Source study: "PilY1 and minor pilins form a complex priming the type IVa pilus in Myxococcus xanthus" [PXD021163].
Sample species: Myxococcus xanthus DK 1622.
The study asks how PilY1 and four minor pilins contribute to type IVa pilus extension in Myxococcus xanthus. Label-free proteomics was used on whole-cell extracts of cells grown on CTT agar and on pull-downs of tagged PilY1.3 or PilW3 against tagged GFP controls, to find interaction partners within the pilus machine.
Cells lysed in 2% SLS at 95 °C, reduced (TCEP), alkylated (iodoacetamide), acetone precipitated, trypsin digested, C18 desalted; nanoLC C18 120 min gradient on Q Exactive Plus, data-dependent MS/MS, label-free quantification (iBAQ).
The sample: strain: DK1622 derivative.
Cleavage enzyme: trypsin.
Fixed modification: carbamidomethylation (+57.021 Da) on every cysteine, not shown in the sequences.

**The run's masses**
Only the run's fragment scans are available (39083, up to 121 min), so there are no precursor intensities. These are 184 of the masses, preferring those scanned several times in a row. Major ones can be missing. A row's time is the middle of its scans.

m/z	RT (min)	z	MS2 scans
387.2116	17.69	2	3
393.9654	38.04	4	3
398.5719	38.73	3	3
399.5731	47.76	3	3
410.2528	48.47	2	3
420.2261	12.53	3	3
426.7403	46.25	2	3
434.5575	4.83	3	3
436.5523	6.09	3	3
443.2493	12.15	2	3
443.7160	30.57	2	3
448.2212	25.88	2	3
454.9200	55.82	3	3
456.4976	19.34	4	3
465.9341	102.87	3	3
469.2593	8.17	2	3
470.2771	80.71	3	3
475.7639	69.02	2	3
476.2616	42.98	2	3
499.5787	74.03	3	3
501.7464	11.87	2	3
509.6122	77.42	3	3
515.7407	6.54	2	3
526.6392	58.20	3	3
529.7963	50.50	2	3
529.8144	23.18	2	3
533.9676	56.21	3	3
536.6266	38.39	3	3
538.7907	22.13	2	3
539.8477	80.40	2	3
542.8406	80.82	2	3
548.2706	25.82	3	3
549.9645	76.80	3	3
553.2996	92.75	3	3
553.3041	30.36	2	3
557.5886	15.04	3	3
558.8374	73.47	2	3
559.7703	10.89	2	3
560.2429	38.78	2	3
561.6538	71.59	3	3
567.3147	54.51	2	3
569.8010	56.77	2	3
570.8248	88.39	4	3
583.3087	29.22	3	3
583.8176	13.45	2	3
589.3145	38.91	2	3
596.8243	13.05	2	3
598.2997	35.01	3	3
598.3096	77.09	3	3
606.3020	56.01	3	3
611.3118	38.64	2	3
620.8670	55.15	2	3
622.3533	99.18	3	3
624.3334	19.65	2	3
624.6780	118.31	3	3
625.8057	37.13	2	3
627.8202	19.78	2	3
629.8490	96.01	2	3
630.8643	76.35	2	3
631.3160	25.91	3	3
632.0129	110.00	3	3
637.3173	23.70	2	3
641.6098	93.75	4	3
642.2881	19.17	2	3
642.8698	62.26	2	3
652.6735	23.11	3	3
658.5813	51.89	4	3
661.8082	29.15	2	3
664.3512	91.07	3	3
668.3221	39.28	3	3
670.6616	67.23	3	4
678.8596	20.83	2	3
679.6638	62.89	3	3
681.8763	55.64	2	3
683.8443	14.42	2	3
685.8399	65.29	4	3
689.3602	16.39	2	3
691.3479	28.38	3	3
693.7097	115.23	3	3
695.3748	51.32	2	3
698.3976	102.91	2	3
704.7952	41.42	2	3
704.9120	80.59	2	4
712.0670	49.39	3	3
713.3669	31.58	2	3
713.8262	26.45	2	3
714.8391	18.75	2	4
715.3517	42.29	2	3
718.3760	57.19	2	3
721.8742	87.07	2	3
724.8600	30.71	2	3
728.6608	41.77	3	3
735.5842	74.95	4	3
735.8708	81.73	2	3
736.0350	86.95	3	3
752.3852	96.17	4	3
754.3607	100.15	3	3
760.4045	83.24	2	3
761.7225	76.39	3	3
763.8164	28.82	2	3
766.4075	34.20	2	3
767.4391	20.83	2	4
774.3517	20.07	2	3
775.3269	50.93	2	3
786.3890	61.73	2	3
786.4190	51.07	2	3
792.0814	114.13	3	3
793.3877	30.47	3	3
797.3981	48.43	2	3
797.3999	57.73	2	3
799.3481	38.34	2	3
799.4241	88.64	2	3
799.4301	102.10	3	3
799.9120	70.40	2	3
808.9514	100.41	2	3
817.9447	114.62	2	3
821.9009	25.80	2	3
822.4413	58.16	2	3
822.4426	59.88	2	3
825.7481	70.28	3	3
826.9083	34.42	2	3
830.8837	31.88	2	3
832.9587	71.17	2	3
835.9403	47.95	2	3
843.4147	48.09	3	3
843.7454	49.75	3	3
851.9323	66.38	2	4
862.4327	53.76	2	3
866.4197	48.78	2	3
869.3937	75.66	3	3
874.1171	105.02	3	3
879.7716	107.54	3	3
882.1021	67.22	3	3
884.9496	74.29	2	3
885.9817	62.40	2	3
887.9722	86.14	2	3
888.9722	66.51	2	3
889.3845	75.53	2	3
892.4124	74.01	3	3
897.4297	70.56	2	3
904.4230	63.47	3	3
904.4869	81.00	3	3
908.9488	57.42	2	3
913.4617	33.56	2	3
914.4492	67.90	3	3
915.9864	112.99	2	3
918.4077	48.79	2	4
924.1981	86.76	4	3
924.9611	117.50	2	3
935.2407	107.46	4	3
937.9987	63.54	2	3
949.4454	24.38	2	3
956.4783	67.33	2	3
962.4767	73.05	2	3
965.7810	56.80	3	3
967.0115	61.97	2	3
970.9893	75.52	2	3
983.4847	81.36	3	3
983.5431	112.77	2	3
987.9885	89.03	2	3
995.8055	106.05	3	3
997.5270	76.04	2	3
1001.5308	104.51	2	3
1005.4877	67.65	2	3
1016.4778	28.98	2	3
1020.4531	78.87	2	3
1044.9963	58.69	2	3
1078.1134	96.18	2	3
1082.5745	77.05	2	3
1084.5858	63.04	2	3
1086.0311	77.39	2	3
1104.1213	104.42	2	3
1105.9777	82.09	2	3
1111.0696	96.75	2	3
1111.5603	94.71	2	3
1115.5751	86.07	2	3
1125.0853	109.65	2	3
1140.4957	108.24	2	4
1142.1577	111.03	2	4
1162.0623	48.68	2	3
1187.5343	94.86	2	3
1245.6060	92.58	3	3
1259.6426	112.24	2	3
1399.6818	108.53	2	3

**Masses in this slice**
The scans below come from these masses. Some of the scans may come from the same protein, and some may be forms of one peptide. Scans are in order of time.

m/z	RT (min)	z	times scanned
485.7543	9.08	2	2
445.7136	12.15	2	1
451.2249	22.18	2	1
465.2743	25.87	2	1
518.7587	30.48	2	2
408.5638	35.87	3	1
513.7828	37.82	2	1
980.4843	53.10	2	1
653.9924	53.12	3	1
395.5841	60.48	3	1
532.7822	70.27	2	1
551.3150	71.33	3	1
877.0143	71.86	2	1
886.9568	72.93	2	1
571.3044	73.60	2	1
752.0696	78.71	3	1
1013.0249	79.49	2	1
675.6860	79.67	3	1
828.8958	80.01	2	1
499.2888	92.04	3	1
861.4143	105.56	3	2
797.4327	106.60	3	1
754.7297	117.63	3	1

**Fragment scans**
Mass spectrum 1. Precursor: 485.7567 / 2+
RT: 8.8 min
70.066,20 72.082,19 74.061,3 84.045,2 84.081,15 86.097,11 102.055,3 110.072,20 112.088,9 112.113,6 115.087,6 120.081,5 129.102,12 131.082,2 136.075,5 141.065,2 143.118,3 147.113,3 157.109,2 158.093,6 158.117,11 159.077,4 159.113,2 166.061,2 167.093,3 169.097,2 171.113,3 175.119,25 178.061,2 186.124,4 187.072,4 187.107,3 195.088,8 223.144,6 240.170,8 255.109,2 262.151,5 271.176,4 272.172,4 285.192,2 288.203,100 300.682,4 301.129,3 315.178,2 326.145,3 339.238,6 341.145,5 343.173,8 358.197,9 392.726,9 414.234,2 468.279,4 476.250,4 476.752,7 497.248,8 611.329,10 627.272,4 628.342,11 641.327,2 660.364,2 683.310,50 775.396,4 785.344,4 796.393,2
Peptide candidates:
#1 ADRPQDLR: very likely, 95%
From: Adventurous gliding motility protein AgmK (agmK, Q1D2V1)
Explained peaks:
mz,ion
70.066,Imm-P
84.045,Imm-Q-NH3
86.097,Imm-L/I
112.088,Imm-R-NH3
157.109,y1-H2O
158.093,y1-NH3
159.077,a2
175.119,y1
187.072,b2
271.176,y2-NH3
288.203,y2
315.178,a3
326.145,b3-NH3
341.145,internal PQD
343.173,b3
392.726,y6^2
476.752,precursor-H2O^2
497.248,internal DRPQ
628.342,y5
683.310,b6
796.393,b7

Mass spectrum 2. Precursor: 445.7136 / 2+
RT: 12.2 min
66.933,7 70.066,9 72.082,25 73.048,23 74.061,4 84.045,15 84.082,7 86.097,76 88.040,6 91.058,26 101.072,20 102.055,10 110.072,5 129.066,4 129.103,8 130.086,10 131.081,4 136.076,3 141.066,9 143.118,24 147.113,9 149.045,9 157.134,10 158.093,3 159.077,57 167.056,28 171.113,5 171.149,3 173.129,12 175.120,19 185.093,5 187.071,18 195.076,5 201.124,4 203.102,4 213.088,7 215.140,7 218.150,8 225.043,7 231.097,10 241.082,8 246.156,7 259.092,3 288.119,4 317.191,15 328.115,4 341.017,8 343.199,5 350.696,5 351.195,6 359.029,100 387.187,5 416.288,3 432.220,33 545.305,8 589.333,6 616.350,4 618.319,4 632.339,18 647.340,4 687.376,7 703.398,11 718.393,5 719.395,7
Peptide candidates:
#1 EESLDAAR: near certain, 99%
From: Adventurous gliding motility protein AgmK (agmK, Q1D2V1)
Explained peaks:
mz,ion
84.045,Imm-E-H2O
86.097,Imm-L/I
88.040,Imm-D
102.055,a1
158.093,y1-NH3
175.120,y1
231.097,a2
241.082,b2-H2O
246.156,y2
259.092,b2
317.191,y3
328.115,b3-H2O
387.187,internal SLDA
432.220,y4
545.305,y5
632.339,y6

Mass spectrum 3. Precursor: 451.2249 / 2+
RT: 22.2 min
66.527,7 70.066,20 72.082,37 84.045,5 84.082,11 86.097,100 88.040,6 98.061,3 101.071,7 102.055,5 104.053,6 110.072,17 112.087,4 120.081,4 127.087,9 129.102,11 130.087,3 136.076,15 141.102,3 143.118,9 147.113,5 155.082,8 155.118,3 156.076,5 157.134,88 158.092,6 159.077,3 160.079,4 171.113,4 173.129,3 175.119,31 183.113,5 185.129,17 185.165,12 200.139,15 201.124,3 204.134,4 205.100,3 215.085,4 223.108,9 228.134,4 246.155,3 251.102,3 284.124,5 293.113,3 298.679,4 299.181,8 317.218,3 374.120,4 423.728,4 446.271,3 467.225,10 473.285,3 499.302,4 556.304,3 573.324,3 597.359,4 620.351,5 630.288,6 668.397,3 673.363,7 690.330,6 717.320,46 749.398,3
Peptide candidates:
#1 AISYYER: very likely, 95%
From: Adventurous gliding motility protein AgmK (agmK, Q1D2V1)
Explained peaks:
mz,ion
84.045,Imm-E-H2O
86.097,Imm-L/I
102.055,Imm-E
112.087,Imm-R-NH3
136.076,Imm-Y
157.134,a2
158.092,y1-NH3
173.129,internal IS-CO
175.119,y1
183.113,internal IS-H2O
185.129,b2
201.124,internal IS
223.108,internal SY-CO
251.102,internal SY
293.113,internal YE
467.225,y3
630.288,y4
717.320,y5

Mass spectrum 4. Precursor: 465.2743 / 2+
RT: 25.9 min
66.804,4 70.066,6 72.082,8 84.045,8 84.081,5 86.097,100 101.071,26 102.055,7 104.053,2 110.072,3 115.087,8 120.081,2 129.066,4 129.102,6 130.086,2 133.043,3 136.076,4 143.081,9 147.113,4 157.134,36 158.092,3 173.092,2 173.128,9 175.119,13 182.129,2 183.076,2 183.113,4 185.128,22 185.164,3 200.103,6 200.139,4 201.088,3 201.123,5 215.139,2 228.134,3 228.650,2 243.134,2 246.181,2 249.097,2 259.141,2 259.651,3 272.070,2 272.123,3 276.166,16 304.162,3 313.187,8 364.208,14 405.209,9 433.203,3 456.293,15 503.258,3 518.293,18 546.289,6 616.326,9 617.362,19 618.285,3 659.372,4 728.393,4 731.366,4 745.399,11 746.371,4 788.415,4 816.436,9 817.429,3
Peptide candidates:
#1 LAQVIETR: near certain, 99%
From: Adventurous gliding motility protein AgmK (agmK, Q1D2V1)
Explained peaks:
mz,ion
72.082,Imm-V
84.045,Imm-E-H2O
86.097,Imm-L/I
101.071,Imm-Q
102.055,Imm-E
157.134,a2
158.092,y1-NH3
175.119,y1
185.128,b2
200.103,internal AQ
200.139,internal QV-CO
215.139,internal IE-CO
228.134,internal QV
243.134,internal IE
259.141,y2-NH3
259.651,y4^2
276.166,y2
313.187,b3
364.208,y6-H2O^2
405.209,y3
518.293,y4
617.362,y5
728.393,y6-NH3

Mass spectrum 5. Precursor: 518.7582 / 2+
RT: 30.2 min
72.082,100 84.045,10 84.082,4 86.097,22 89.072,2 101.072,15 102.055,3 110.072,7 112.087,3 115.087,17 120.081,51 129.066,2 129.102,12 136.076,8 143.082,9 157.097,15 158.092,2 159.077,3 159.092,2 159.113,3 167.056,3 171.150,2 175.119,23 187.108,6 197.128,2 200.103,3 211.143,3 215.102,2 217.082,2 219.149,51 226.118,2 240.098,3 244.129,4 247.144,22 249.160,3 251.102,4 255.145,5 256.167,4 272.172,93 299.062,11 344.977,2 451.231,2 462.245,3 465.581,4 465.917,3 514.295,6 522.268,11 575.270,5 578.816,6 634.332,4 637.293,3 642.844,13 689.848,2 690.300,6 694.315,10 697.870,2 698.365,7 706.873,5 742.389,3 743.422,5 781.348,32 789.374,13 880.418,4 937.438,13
Peptide candidates:
#1 VGVSGDAFER: near certain, 99%
From: Adventurous gliding motility protein AgmK (agmK, Q1D2V1)
Explained peaks:
mz,ion
72.082,Imm-V
84.045,Imm-E-H2O
102.055,Imm-E
112.087,Imm-R-NH3
120.081,Imm-F
129.102,a2
157.097,b2
158.092,y1-NH3
159.113,internal VS-CO
175.119,y1
187.108,internal VS
226.118,internal GVS-H2O
244.129,internal GVS
256.167,b3
451.231,y3
522.268,y4
637.293,y5
694.315,y6
781.348,y7
880.418,y8
937.438,y9

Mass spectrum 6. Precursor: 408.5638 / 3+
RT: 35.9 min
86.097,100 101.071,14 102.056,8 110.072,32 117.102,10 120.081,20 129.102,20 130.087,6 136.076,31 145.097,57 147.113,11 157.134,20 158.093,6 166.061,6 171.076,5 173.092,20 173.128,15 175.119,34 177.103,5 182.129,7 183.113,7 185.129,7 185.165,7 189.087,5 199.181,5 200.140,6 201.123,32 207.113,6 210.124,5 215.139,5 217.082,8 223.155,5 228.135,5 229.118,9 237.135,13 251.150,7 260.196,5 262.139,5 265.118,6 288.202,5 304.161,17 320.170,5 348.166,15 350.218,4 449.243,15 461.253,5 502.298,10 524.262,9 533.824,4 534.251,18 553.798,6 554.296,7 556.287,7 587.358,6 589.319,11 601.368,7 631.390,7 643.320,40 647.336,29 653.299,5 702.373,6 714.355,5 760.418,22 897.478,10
Peptide candidates:
#1 VQVHLLTEER: near certain, 99%
From: Adventurous gliding motility protein AgmK (agmK, Q1D2V1)
Explained peaks:
mz,ion
86.097,Imm-L/I
101.071,Imm-Q
102.056,Imm-E
110.072,Imm-H
158.093,y1-NH3
175.119,y1
200.140,a2
210.124,b2-H2O
228.135,b2
304.161,y2
350.218,internal VHL
449.243,y7^2
534.251,y4
553.798,y9-H2O^2
554.296,y9-NH3^2
647.336,y5
760.418,y6
897.478,y7

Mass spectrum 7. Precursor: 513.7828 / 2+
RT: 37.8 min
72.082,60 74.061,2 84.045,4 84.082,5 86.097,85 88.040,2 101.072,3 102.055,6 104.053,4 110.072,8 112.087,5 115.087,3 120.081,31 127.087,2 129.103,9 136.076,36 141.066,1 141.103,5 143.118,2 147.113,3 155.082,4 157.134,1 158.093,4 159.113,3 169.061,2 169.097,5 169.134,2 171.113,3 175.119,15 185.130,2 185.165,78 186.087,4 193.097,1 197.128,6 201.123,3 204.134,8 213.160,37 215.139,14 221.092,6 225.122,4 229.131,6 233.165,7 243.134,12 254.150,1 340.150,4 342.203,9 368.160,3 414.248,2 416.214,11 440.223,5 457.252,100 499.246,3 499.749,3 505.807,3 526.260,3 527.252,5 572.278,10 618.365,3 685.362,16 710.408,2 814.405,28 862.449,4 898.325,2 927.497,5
Peptide candidates:
#1 VLELDPANR: near certain, 99%
From: Adventurous gliding motility protein AgmK (agmK, Q1D2V1)
Explained peaks:
mz,ion
72.082,Imm-V
84.045,Imm-E-H2O
86.097,Imm-L/I
88.040,Imm-D
102.055,Imm-E
112.087,Imm-R-NH3
141.103,internal PA-CO
158.093,y1-NH3
169.097,internal PA
175.119,y1
185.165,a2
186.087,internal AN
213.160,b2
215.139,internal LE-CO
225.122,internal LE-H2O
229.131,y4^2
243.134,internal LE
342.203,b3
440.223,y4-NH3
457.252,y4
572.278,y5
685.362,y6
814.405,y7
927.497,y8

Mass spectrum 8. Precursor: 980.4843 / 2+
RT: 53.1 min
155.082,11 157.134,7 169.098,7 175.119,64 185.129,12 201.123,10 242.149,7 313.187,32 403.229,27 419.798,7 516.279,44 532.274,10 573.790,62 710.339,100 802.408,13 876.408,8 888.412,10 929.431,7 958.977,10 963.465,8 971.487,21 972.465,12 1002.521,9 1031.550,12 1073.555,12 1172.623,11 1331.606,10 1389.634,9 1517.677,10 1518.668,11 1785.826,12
Peptide candidates:
#1 ALQLDASDDTLREEVER: near certain, 99%
From: Adventurous gliding motility protein AgmK (agmK, Q1D2V1)
Explained peaks:
mz,ion
157.134,a2
175.119,y1
185.129,b2
242.149,internal LQ
313.187,b3
403.229,y3
516.279,y8^2
532.274,y4
573.790,y9^2
710.339,y12^2
888.412,y15^2
929.431,b9
971.487,precursor-H2O^2
1031.550,y8
1331.606,y11-NH3
1517.677,y13-NH3
1518.668,y13-NH3 M+1
1785.826,b16

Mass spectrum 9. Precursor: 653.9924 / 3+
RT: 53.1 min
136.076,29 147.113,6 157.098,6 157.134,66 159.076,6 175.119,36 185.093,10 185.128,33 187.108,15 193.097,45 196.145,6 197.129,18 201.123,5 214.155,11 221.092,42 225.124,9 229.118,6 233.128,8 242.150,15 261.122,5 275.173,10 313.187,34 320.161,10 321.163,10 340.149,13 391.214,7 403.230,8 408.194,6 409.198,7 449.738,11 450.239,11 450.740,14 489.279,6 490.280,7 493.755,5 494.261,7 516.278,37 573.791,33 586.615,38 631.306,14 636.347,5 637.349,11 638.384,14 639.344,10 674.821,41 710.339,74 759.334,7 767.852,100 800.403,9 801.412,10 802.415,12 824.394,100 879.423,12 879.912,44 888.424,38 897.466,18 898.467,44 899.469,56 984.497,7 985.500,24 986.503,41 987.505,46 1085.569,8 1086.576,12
The same neutral mass as scan 8, in a different charge state and at about the same time. Recurring here: that scan's b2, b3, y1, y3, y8^2, y9^2, y12^2 and y15^2.
Peptide candidates:
#1 ALQLDASDDTLREEVER: near certain, 99%
From: Adventurous gliding motility protein AgmK (agmK, Q1D2V1)
Explained peaks:
mz,ion
157.134,a2
159.076,internal AS
175.119,y1
185.128,b2
201.123,internal LD-CO
214.155,internal LQ-CO
229.118,internal LD
242.150,internal LQ
313.187,b3
403.230,y3
516.278,y8^2
573.791,y9^2
631.306,y10^2
674.821,y11^2
710.339,y12^2
759.334,y13-NH3^2
767.852,y13^2
824.394,y14^2
879.423,y15-H2O^2
879.912,y15-NH3^2
888.424,y15^2

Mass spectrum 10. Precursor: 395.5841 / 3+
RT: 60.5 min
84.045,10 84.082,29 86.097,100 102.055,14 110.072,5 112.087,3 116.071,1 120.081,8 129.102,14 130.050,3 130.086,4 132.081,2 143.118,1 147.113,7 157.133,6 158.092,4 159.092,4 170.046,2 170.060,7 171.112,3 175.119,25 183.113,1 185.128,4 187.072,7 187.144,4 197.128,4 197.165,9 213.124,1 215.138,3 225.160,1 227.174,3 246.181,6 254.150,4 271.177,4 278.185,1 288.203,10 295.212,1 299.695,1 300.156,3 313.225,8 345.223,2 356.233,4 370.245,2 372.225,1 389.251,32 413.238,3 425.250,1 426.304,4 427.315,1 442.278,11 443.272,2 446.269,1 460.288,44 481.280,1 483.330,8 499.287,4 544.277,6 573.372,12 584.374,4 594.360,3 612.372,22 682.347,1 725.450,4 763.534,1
Peptide candidates:
#1 KALLGELATLR: near certain, 99%
From: Adventurous gliding motility protein AgmK (agmK, Q1D2V1)
Explained peaks:
mz,ion
84.045,Imm-E-H2O
84.082,Imm-K-NH3
86.097,Imm-L/I
102.055,Imm-E
112.087,Imm-R-NH3
143.118,internal LG-CO
157.133,internal AL-CO
158.092,y1-NH3
171.112,internal LG
175.119,y1
183.113,b2-NH3
185.128,internal AL
187.072,internal GE
187.144,internal TL-CO
197.128,internal TL-H2O
215.138,internal TL
227.174,internal LL
271.177,y2-NH3
278.185,y5-H2O^2
288.203,y2
295.212,b3-H2O
300.156,internal LGE
313.225,b3
372.225,y3-NH3
389.251,y3
413.238,internal LLGE
426.304,b4
442.278,y4-H2O
460.288,y4
483.330,b5
573.372,y5
584.374,a6
594.360,b6-H2O
612.372,b6
725.450,b7

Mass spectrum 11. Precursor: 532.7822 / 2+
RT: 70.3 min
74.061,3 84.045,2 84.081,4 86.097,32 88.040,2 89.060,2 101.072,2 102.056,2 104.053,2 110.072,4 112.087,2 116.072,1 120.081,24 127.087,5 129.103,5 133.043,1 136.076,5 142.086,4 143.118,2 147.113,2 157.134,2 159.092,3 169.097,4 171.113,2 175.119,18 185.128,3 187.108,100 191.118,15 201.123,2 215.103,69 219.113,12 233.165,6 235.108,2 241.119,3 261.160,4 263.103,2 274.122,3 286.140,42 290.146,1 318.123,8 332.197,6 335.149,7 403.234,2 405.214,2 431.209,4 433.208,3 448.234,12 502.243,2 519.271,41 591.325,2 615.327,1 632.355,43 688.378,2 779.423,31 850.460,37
Peptide candidates:
#1 DVAFLALCR: near certain, 99%
From: Adventurous gliding motility protein AgmK (agmK, Q1D2V1)
Explained peaks:
mz,ion
86.097,Imm-L/I
88.040,a1
112.087,Imm-R-NH3
120.081,Imm-F
133.043,Imm-C(cam)
143.118,internal VA-CO
157.134,internal LA-CO
171.113,internal VA
175.119,y1
185.128,internal LA
187.108,a2
191.118,internal AF-CO
215.103,b2
219.113,internal AF
233.165,internal FL-CO
261.160,internal FL
274.122,internal LC
286.140,b3
318.123,y2-NH3
332.197,internal AFL
335.149,y2
403.234,internal AFLA
405.214,a4
431.209,y3-NH3
433.208,b4
448.234,y3
502.243,y4-NH3
519.271,y4
615.327,y5-NH3
632.355,y5
779.423,y6
850.460,y7

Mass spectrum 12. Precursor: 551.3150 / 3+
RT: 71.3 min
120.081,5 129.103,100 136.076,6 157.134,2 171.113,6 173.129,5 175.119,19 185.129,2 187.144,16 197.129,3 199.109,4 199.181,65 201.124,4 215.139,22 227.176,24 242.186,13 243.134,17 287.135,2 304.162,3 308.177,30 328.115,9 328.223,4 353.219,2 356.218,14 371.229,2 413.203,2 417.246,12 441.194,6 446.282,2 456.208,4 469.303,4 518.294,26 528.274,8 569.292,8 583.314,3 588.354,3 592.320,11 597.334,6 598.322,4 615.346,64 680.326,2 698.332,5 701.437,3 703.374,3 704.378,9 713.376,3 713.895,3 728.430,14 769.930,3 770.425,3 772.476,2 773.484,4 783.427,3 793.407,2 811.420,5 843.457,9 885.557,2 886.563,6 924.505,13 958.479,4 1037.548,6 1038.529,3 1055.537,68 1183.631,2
Peptide candidates:
#1 LLELKPDDLPTLER: near certain, 99%
From: Adventurous gliding motility protein AgmK (agmK, Q1D2V1)
Explained peaks:
mz,ion
171.113,internal PT-CO
175.119,y1
187.144,internal TL-CO
197.129,internal TL-H2O
199.109,internal PT
199.181,a2
215.139,internal TL
227.176,b2
242.186,internal LK
243.134,internal LE
287.135,y2-NH3
304.162,y2
308.177,y5^2
328.115,internal PDD
328.223,a3
353.219,internal ELK-H2O
356.218,b3
371.229,internal ELK
417.246,y3
456.208,internal KPDD
469.303,b4
518.294,y4
528.274,y9^2
583.314,y10-H2O^2
592.320,y10^2
597.334,y5-H2O
598.322,y5-NH3
615.346,y5
704.378,y12-H2O^2
713.376,y12^2
728.430,y6
769.930,y13^2
770.425,y13^2 M+1
843.457,y7
924.505,b8
958.479,y8
1055.537,y9
1183.631,y10

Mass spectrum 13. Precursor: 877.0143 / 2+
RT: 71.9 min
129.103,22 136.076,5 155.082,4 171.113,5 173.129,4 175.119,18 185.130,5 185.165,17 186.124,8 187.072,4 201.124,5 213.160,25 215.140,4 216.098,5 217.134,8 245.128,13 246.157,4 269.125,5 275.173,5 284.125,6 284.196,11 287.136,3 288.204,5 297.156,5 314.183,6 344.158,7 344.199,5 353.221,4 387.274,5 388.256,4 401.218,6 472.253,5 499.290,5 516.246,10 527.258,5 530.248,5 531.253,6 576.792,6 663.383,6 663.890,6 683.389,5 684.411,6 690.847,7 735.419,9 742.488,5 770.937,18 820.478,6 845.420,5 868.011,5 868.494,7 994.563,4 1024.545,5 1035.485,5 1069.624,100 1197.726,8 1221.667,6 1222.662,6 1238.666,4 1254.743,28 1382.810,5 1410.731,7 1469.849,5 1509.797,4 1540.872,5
Peptide candidates:
#1 LVASQGKPTELLEVLR: near certain, 99%
From: Adventurous gliding motility protein AgmK (agmK, Q1D2V1)
Explained peaks:
mz,ion
171.113,internal VA
175.119,y1
185.165,a2
186.124,internal GK
213.160,b2
216.098,internal SQ
269.125,internal ASQ-H2O
284.196,b3
287.136,internal ASQ
288.204,y2
314.183,internal QGK
344.158,internal ASQG
353.221,b4-H2O
387.274,y3
401.218,internal SQGK
499.290,b5
683.389,y12-NH3^2
684.411,b7
735.419,y13^2
742.488,y6
770.937,y14^2
820.478,y15^2
868.011,precursor-H2O^2
868.494,precursor-NH3^2
1069.624,y9
1197.726,y10
1254.743,y11
1382.810,y12
1469.849,y13
1540.872,y14

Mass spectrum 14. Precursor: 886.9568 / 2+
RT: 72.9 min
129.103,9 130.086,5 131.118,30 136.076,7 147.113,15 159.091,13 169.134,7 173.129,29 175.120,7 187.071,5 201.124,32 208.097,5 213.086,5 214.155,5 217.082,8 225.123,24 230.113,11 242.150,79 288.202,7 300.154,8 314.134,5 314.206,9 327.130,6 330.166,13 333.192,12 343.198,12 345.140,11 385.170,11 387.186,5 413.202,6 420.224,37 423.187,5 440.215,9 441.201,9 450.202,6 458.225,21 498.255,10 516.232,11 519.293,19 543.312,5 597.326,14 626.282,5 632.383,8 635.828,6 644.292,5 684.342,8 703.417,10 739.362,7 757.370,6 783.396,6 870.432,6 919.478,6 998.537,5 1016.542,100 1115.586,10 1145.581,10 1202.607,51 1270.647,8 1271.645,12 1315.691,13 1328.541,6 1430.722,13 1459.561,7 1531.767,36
Peptide candidates:
#1 IQTDLGEPSEALVSWK: near certain, 99%
From: Adventurous gliding motility protein AgmK (agmK, Q1D2V1)
Explained peaks:
mz,ion
129.103,y1-H2O
130.086,y1-NH3
147.113,y1
159.091,Imm-W
187.071,internal GE
214.155,a2
217.082,internal TD
225.123,b2-NH3
230.113,internal QT
242.150,b2
300.154,internal LGE
314.134,internal EPS
327.130,internal QTD-H2O
330.166,internal TDL
333.192,y2
343.198,b3
345.140,internal QTD
385.170,internal PSEA
387.186,internal TDLG
420.224,y3
440.215,b4-H2O
441.201,b4-NH3
458.225,b4
498.255,internal PSEAL
519.293,y4
597.326,internal PSEALV
632.383,y5
703.417,y6
739.362,b7-H2O
757.370,b7
998.537,y9-H2O
1016.542,y9
1145.581,y10
1202.607,y11
1315.691,y12
1430.722,y13
1531.767,y14

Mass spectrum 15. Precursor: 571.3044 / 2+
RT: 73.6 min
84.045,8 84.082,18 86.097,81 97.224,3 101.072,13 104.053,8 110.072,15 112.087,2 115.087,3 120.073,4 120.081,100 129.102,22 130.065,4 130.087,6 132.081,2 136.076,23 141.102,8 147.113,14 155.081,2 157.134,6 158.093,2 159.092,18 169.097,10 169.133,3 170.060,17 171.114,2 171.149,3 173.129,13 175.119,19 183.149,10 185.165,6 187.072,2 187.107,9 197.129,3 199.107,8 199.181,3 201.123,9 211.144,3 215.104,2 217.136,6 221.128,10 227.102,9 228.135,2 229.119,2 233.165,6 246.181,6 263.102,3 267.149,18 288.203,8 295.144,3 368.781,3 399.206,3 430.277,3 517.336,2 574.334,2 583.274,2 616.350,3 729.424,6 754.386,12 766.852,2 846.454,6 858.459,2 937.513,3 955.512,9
Peptide candidates:
#1 WPELADALAR: near certain, 98%
From: Adventurous gliding motility protein AgmK (agmK, Q1D2V1)
Explained peaks:
mz,ion
84.045,Imm-E-H2O
86.097,Imm-L/I
112.087,Imm-R-NH3
158.093,y1-NH3
159.092,Imm-W
175.119,y1
430.277,y4
616.350,y6
729.424,y7
858.459,y8
937.513,y9-H2O
955.512,y9

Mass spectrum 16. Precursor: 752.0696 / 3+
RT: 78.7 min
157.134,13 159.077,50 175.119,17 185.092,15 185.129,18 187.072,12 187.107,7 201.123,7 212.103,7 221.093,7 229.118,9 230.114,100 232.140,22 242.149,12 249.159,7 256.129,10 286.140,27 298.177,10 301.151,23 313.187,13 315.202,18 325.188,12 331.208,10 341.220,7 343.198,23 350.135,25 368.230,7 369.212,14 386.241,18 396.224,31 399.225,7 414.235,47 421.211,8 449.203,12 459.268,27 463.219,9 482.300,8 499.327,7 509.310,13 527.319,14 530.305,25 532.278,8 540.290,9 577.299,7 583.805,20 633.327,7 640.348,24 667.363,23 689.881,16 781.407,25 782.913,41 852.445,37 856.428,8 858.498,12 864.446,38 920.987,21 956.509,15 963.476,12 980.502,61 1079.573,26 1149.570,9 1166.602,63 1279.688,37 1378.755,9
Peptide candidates:
#1 TGALALYGEVLSVQANHAGAVGR: near certain, 99%
From: Adventurous gliding motility protein AgmK (agmK, Q1D2V1)
Explained peaks:
mz,ion
157.134,internal AL-CO
159.077,b2
175.119,y1
185.129,internal AL
187.072,internal GE
187.107,internal SV
201.123,internal LS
212.103,b3-H2O
221.093,internal YG
229.118,internal EV
230.114,b3
232.140,y2
242.149,internal GAL
286.140,internal GEV
313.187,internal GALA
315.202,a4
325.188,b4-H2O
331.208,y3
343.198,b4
350.135,internal YGE
386.241,a5
396.224,b5-H2O
399.225,internal GEVL
414.235,b5
449.203,internal YGEV
459.268,y5
463.219,internal LYGE
499.327,a6
509.310,b6-H2O
527.319,b6
530.305,y6
540.290,y11^2
583.805,y12^2
640.348,y13^2
667.363,y7
689.881,y14^2
781.407,y8
782.913,y16^2
852.445,y9
864.446,y17^2
920.987,y18^2
956.509,y19^2
963.476,y10-NH3
980.502,y10
1079.573,y11
1149.570,y12-NH3
1166.602,y12
1279.688,y13
1378.755,y14

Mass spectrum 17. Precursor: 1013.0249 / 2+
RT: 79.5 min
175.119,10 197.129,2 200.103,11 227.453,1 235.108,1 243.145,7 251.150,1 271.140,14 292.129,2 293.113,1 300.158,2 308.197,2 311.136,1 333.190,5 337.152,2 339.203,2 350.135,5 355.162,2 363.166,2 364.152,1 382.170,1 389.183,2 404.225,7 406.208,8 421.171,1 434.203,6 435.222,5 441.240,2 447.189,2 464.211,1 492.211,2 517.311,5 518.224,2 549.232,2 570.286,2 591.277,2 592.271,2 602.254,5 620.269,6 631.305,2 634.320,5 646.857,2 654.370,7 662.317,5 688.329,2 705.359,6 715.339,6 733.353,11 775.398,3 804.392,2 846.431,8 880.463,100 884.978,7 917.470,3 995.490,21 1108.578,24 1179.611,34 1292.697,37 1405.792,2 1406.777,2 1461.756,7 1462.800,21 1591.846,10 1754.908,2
Peptide candidates:
#1 AAGAYEGILALDPEHLASAR: near certain, 99%
From: Adventurous gliding motility protein AgmK (agmK, Q1D2V1)
Explained peaks:
mz,ion
175.119,y1
200.103,b3
235.108,internal AY
243.145,a4
251.150,internal HL
271.140,b4
292.129,internal GAY
293.113,internal YE
300.158,internal EGI
333.190,y3
350.135,internal YEG
363.166,internal AGAY
364.152,internal AYE
404.225,y4
406.208,a5
421.171,internal GAYE
434.203,b5
517.311,y5
592.271,a7
602.254,b7-H2O
620.269,b7
646.857,y12^2
654.370,y6
705.359,a8
715.339,b8-H2O
733.353,b8
846.431,b9
880.463,y8
917.470,b10
995.490,y9
1108.578,y10
1179.611,y11
1292.697,y12
1405.792,y13
1462.800,y14
1591.846,y15
1754.908,y16

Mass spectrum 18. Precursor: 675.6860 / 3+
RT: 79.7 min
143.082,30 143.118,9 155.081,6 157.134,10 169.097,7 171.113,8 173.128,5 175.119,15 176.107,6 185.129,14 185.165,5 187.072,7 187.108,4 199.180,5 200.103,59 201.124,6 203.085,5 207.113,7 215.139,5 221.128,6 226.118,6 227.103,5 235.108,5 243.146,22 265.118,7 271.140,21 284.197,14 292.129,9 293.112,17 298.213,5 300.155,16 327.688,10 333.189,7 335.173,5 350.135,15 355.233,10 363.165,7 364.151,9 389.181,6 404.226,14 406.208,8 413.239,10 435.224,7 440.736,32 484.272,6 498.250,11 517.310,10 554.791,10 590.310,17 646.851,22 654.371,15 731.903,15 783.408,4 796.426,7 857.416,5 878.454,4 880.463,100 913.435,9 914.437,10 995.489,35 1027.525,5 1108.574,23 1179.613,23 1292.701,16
Same neutral mass as scan 17, in a different charge state and at about the same time. Recurring here: that scan's y5, y6, y8, y9, y10, y11, y12 and y12^2.
Peptide candidates:
#1 AAGAYEGILALDPEHLASAR: near certain, 99%
From: Adventurous gliding motility protein AgmK (agmK, Q1D2V1)
Explained peaks:
mz,ion
143.082,b2
143.118,internal GI-CO
157.134,internal LA-CO
171.113,internal GI
175.119,y1
185.129,internal LA
187.072,internal EG
200.103,b3
207.113,internal AY-CO
227.103,internal PE
235.108,internal AY
243.146,a4
265.118,internal YE-CO
271.140,b4
284.197,internal GIL
292.129,internal GAY
293.112,internal YE
298.213,internal ILA
300.155,internal EGI
327.688,y6^2
333.189,y3
350.135,internal YEG
355.233,internal GILA
363.165,internal AGAY
364.151,internal AYE
404.226,y4
413.239,internal EGIL
440.736,y8^2
498.250,y9^2
517.310,y5
554.791,y10^2
590.310,y11^2
646.851,y12^2
654.371,y6
731.903,y14^2
783.408,y7
796.426,y15^2
880.463,y8
995.489,y9
1108.574,y10
1179.613,y11
1292.701,y12

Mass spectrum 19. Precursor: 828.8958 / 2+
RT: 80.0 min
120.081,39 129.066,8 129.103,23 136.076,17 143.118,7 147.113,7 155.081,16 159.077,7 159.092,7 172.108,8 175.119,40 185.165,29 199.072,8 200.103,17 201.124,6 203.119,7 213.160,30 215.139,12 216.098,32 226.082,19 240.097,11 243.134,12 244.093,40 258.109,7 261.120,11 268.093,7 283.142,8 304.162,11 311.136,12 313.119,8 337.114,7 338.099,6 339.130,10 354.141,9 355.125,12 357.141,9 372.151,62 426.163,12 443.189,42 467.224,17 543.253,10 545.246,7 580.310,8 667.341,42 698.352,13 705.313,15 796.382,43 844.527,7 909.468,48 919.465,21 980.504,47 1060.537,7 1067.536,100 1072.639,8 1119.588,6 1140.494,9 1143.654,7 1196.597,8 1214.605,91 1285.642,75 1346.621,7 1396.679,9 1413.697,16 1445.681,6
Peptide candidates:
#1 NEQAFSALESLYER: near certain, 99%
From: Adventurous gliding motility protein AgmK (agmK, Q1D2V1)
Explained peaks:
mz,ion
120.081,Imm-F
136.076,Imm-Y
159.077,internal SA
172.108,internal QA-CO
175.119,y1
200.103,internal QA
201.124,internal SL
215.139,internal LE-CO
216.098,a2
226.082,b2-H2O
240.097,internal EQ-H2O
243.134,internal LE
244.093,b2
258.109,internal EQ
304.162,y2
354.141,b3-H2O
355.125,b3-NH3
372.151,b3
426.163,b4-NH3
443.189,b4
467.224,y3
580.310,y4
667.341,y5
698.352,y12-H2O^2
796.382,y6
909.468,y7
980.504,y8
1067.536,y9
1196.597,y10-H2O
1214.605,y10
1285.642,y11
1396.679,y12-NH3
1413.697,y12

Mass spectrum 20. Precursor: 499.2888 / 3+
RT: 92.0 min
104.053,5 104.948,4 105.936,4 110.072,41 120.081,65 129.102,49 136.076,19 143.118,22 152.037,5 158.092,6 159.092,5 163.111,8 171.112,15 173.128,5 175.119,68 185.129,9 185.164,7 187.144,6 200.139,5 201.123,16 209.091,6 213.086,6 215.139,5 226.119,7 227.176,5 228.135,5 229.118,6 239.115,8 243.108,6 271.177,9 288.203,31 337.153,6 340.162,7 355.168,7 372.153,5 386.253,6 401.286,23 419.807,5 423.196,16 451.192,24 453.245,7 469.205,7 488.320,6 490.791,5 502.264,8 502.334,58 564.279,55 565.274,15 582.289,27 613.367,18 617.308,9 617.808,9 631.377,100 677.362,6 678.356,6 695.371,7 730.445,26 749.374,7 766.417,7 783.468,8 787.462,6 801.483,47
Peptide candidates:
#1 EPQNLLAVETLLR: near certain, 99%
From: Adventurous gliding motility protein AgmK (agmK, Q1D2V1)
Explained peaks:
mz,ion
143.118,internal AV-CO
158.092,y1-NH3
171.112,internal AV
175.119,y1
185.129,internal LA
187.144,internal TL-CO
200.139,internal NL-CO
201.123,internal VE-CO
209.091,b2-H2O
215.139,internal TL
226.119,internal PQ
227.176,internal LL
228.135,internal NL
229.118,internal VE
243.108,internal QN
271.177,y2-NH3
288.203,y2
337.153,b3-H2O
340.162,internal PQN
401.286,y3
451.192,b4-H2O
453.245,internal PQNL
469.205,b4
502.334,y4
564.279,b5-H2O
582.289,b5
613.367,y5-H2O
631.377,y5
677.362,b6-H2O
695.371,b6
730.445,y6
749.374,b7-NH3
766.417,b7
783.468,y7-H2O
801.483,y7

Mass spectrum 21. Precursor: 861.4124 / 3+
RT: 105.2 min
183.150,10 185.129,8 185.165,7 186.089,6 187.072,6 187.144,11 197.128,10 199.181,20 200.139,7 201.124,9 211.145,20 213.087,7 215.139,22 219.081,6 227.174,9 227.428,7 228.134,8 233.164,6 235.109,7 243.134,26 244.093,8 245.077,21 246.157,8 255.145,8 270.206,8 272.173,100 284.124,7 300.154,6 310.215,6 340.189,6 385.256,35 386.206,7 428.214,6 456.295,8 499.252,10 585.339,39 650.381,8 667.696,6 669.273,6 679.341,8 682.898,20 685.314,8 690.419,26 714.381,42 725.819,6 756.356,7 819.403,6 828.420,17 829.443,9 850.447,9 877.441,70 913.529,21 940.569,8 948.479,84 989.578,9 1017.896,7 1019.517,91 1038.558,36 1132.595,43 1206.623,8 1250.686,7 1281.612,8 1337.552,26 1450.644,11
Peptide candidates:
#1 LENAADASASYDELLAAYEEALPR: near certain, 99%
From: Adventurous gliding motility protein AgmK (agmK, Q1D2V1)
Explained peaks:
mz,ion
183.150,internal LP-CO
185.129,internal LA
186.089,internal NA
187.072,internal AD
199.181,internal LL-CO
211.145,internal LP
215.139,a2
227.174,internal LL
235.109,internal AY
243.134,b2
244.093,internal EN
245.077,internal DE
255.145,y2-NH3
272.173,y2
385.256,y3
428.214,b4
456.295,y4
499.252,b5
585.339,y5
685.314,b7
714.381,y6
877.441,y7
948.479,y8
1019.517,y9
1132.595,y10
1337.552,b13
1450.644,b14

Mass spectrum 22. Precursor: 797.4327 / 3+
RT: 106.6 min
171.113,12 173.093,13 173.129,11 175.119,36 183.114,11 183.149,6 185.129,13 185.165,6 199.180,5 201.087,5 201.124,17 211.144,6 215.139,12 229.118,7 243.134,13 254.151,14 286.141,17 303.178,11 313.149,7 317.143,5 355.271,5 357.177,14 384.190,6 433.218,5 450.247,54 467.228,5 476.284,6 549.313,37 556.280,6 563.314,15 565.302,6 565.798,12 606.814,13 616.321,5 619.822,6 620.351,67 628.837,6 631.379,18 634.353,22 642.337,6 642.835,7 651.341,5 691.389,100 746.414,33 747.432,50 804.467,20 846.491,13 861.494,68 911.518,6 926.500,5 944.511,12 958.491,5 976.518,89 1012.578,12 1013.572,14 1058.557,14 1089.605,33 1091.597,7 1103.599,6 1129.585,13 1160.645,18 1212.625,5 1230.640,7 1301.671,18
Peptide candidates:
#1 KILEFDPTNATALDGLAAVFQR: near certain, 99%
From: Adventurous gliding motility protein AgmK (agmK, Q1D2V1)
Explained peaks:
mz,ion
171.113,internal GL
173.093,internal AT
175.119,y1
185.129,internal AL
201.124,internal LD-CO
215.139,internal LE-CO
229.118,internal LD
243.134,internal LE
286.141,internal LDG
303.178,y2
313.149,internal PTN
355.271,b3
357.177,internal ALDG
384.190,internal PTNA
433.218,y3-NH3
450.247,y3
549.313,y4
565.302,b10^2
606.814,b11-H2O^2
620.351,y5
631.379,b5
642.337,b12-H2O^2
642.835,b12-NH3^2
651.341,b12^2
691.389,y6
746.414,b6
804.467,y7
861.494,y8
926.500,b8-H2O
944.511,b8
976.518,y9
1058.557,b9
1089.605,y10
1129.585,b10
1160.645,y11
1212.625,b11-H2O
1230.640,b11
1301.671,b12

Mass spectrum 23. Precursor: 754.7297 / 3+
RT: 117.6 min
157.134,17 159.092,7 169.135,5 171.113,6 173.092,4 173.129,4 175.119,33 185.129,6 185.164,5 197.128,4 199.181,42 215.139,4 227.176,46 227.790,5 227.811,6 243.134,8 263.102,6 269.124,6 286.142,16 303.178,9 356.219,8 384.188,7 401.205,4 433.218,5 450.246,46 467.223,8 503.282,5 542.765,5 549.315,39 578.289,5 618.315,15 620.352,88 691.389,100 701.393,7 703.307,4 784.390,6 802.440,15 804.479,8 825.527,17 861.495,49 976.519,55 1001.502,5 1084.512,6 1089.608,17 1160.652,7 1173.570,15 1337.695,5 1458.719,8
Compared with scan 22, this peptide measures about 128.11 Da lighter. Shared peaks include scan 22's y4, y5, y6, y7, y8, y9, y10 and y11. Moved by the same mass: scan 22's b5 to 503.282 (b4 here), b6 to 618.315 (b5 here), b12 to 1173.570 (b11 here).
Peptide candidates:
#1 ILEFDPTNATALDGLAAVFQR: near certain, 99%
From: Adventurous gliding motility protein AgmK (agmK, Q1D2V1)
Explained peaks:
mz,ion
157.134,internal AL-CO
171.113,internal GL
173.092,internal AT
175.119,y1
185.129,internal AL
199.181,a2
215.139,internal LE-CO
227.176,b2
243.134,internal LE
263.102,internal FD
286.142,internal LDG
303.178,y2
356.219,b3
384.188,internal PTNA
401.205,internal TALD
433.218,y3-NH3
450.246,y3
503.282,b4
549.315,y4
618.315,b5
620.352,y5
691.389,y6
804.479,y7
861.495,y8
976.519,y9
1001.502,b9
1089.608,y10
1160.652,y11
1173.570,b11
1458.719,b14

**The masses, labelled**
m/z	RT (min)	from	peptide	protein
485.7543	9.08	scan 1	ADRPQDLR	agmK
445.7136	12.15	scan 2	EESLDAAR	agmK
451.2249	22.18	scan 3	AISYYER	agmK
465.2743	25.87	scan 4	LAQVIETR	agmK
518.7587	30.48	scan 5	VGVSGDAFER	agmK
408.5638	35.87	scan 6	VQVHLLTEER	agmK
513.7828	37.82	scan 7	VLELDPANR	agmK
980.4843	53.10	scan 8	ALQLDASDDTLREEVER	agmK
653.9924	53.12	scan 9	ALQLDASDDTLREEVER	agmK
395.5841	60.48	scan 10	KALLGELATLR	agmK
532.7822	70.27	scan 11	DVAFLALCR	agmK
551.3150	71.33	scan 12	LLELKPDDLPTLER	agmK
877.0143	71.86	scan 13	LVASQGKPTELLEVLR	agmK
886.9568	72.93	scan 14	IQTDLGEPSEALVSWK	agmK
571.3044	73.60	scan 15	WPELADALAR	agmK
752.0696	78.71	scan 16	TGALALYGEVLSVQANHAGAVGR	agmK
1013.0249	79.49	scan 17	AAGAYEGILALDPEHLASAR	agmK
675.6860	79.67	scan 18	AAGAYEGILALDPEHLASAR	agmK
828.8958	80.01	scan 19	NEQAFSALESLYER	agmK
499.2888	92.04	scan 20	EPQNLLAVETLLR	agmK
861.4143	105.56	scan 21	LENAADASASYDELLAAYEEALPR	agmK
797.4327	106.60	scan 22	KILEFDPTNATALDGLAAVFQR	agmK
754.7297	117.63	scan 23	ILEFDPTNATALDGLAAVFQR	agmK

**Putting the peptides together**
- Scans 1, 2, 3, 4, 5, 6, 7, 8, 9, 10, 11, 12, 13, 14, 15, 16, 17, 18, 19, 20, 21, 22 and 23: 21 peptides of Adventurous gliding motility protein AgmK (agmK, Q1D2V1). These scans cover residues 1799-1814, 1833-1848, 1888-1901, 1912-1921, 1950-1972, 1980-1992, 2003-2031, 2061-2084, 2112-2118, 2185-2204, 2270-2291, 2397-2404, 2441-2450, 2481-2489, 2544-2569 and 2624-2645 of its 3822 residues.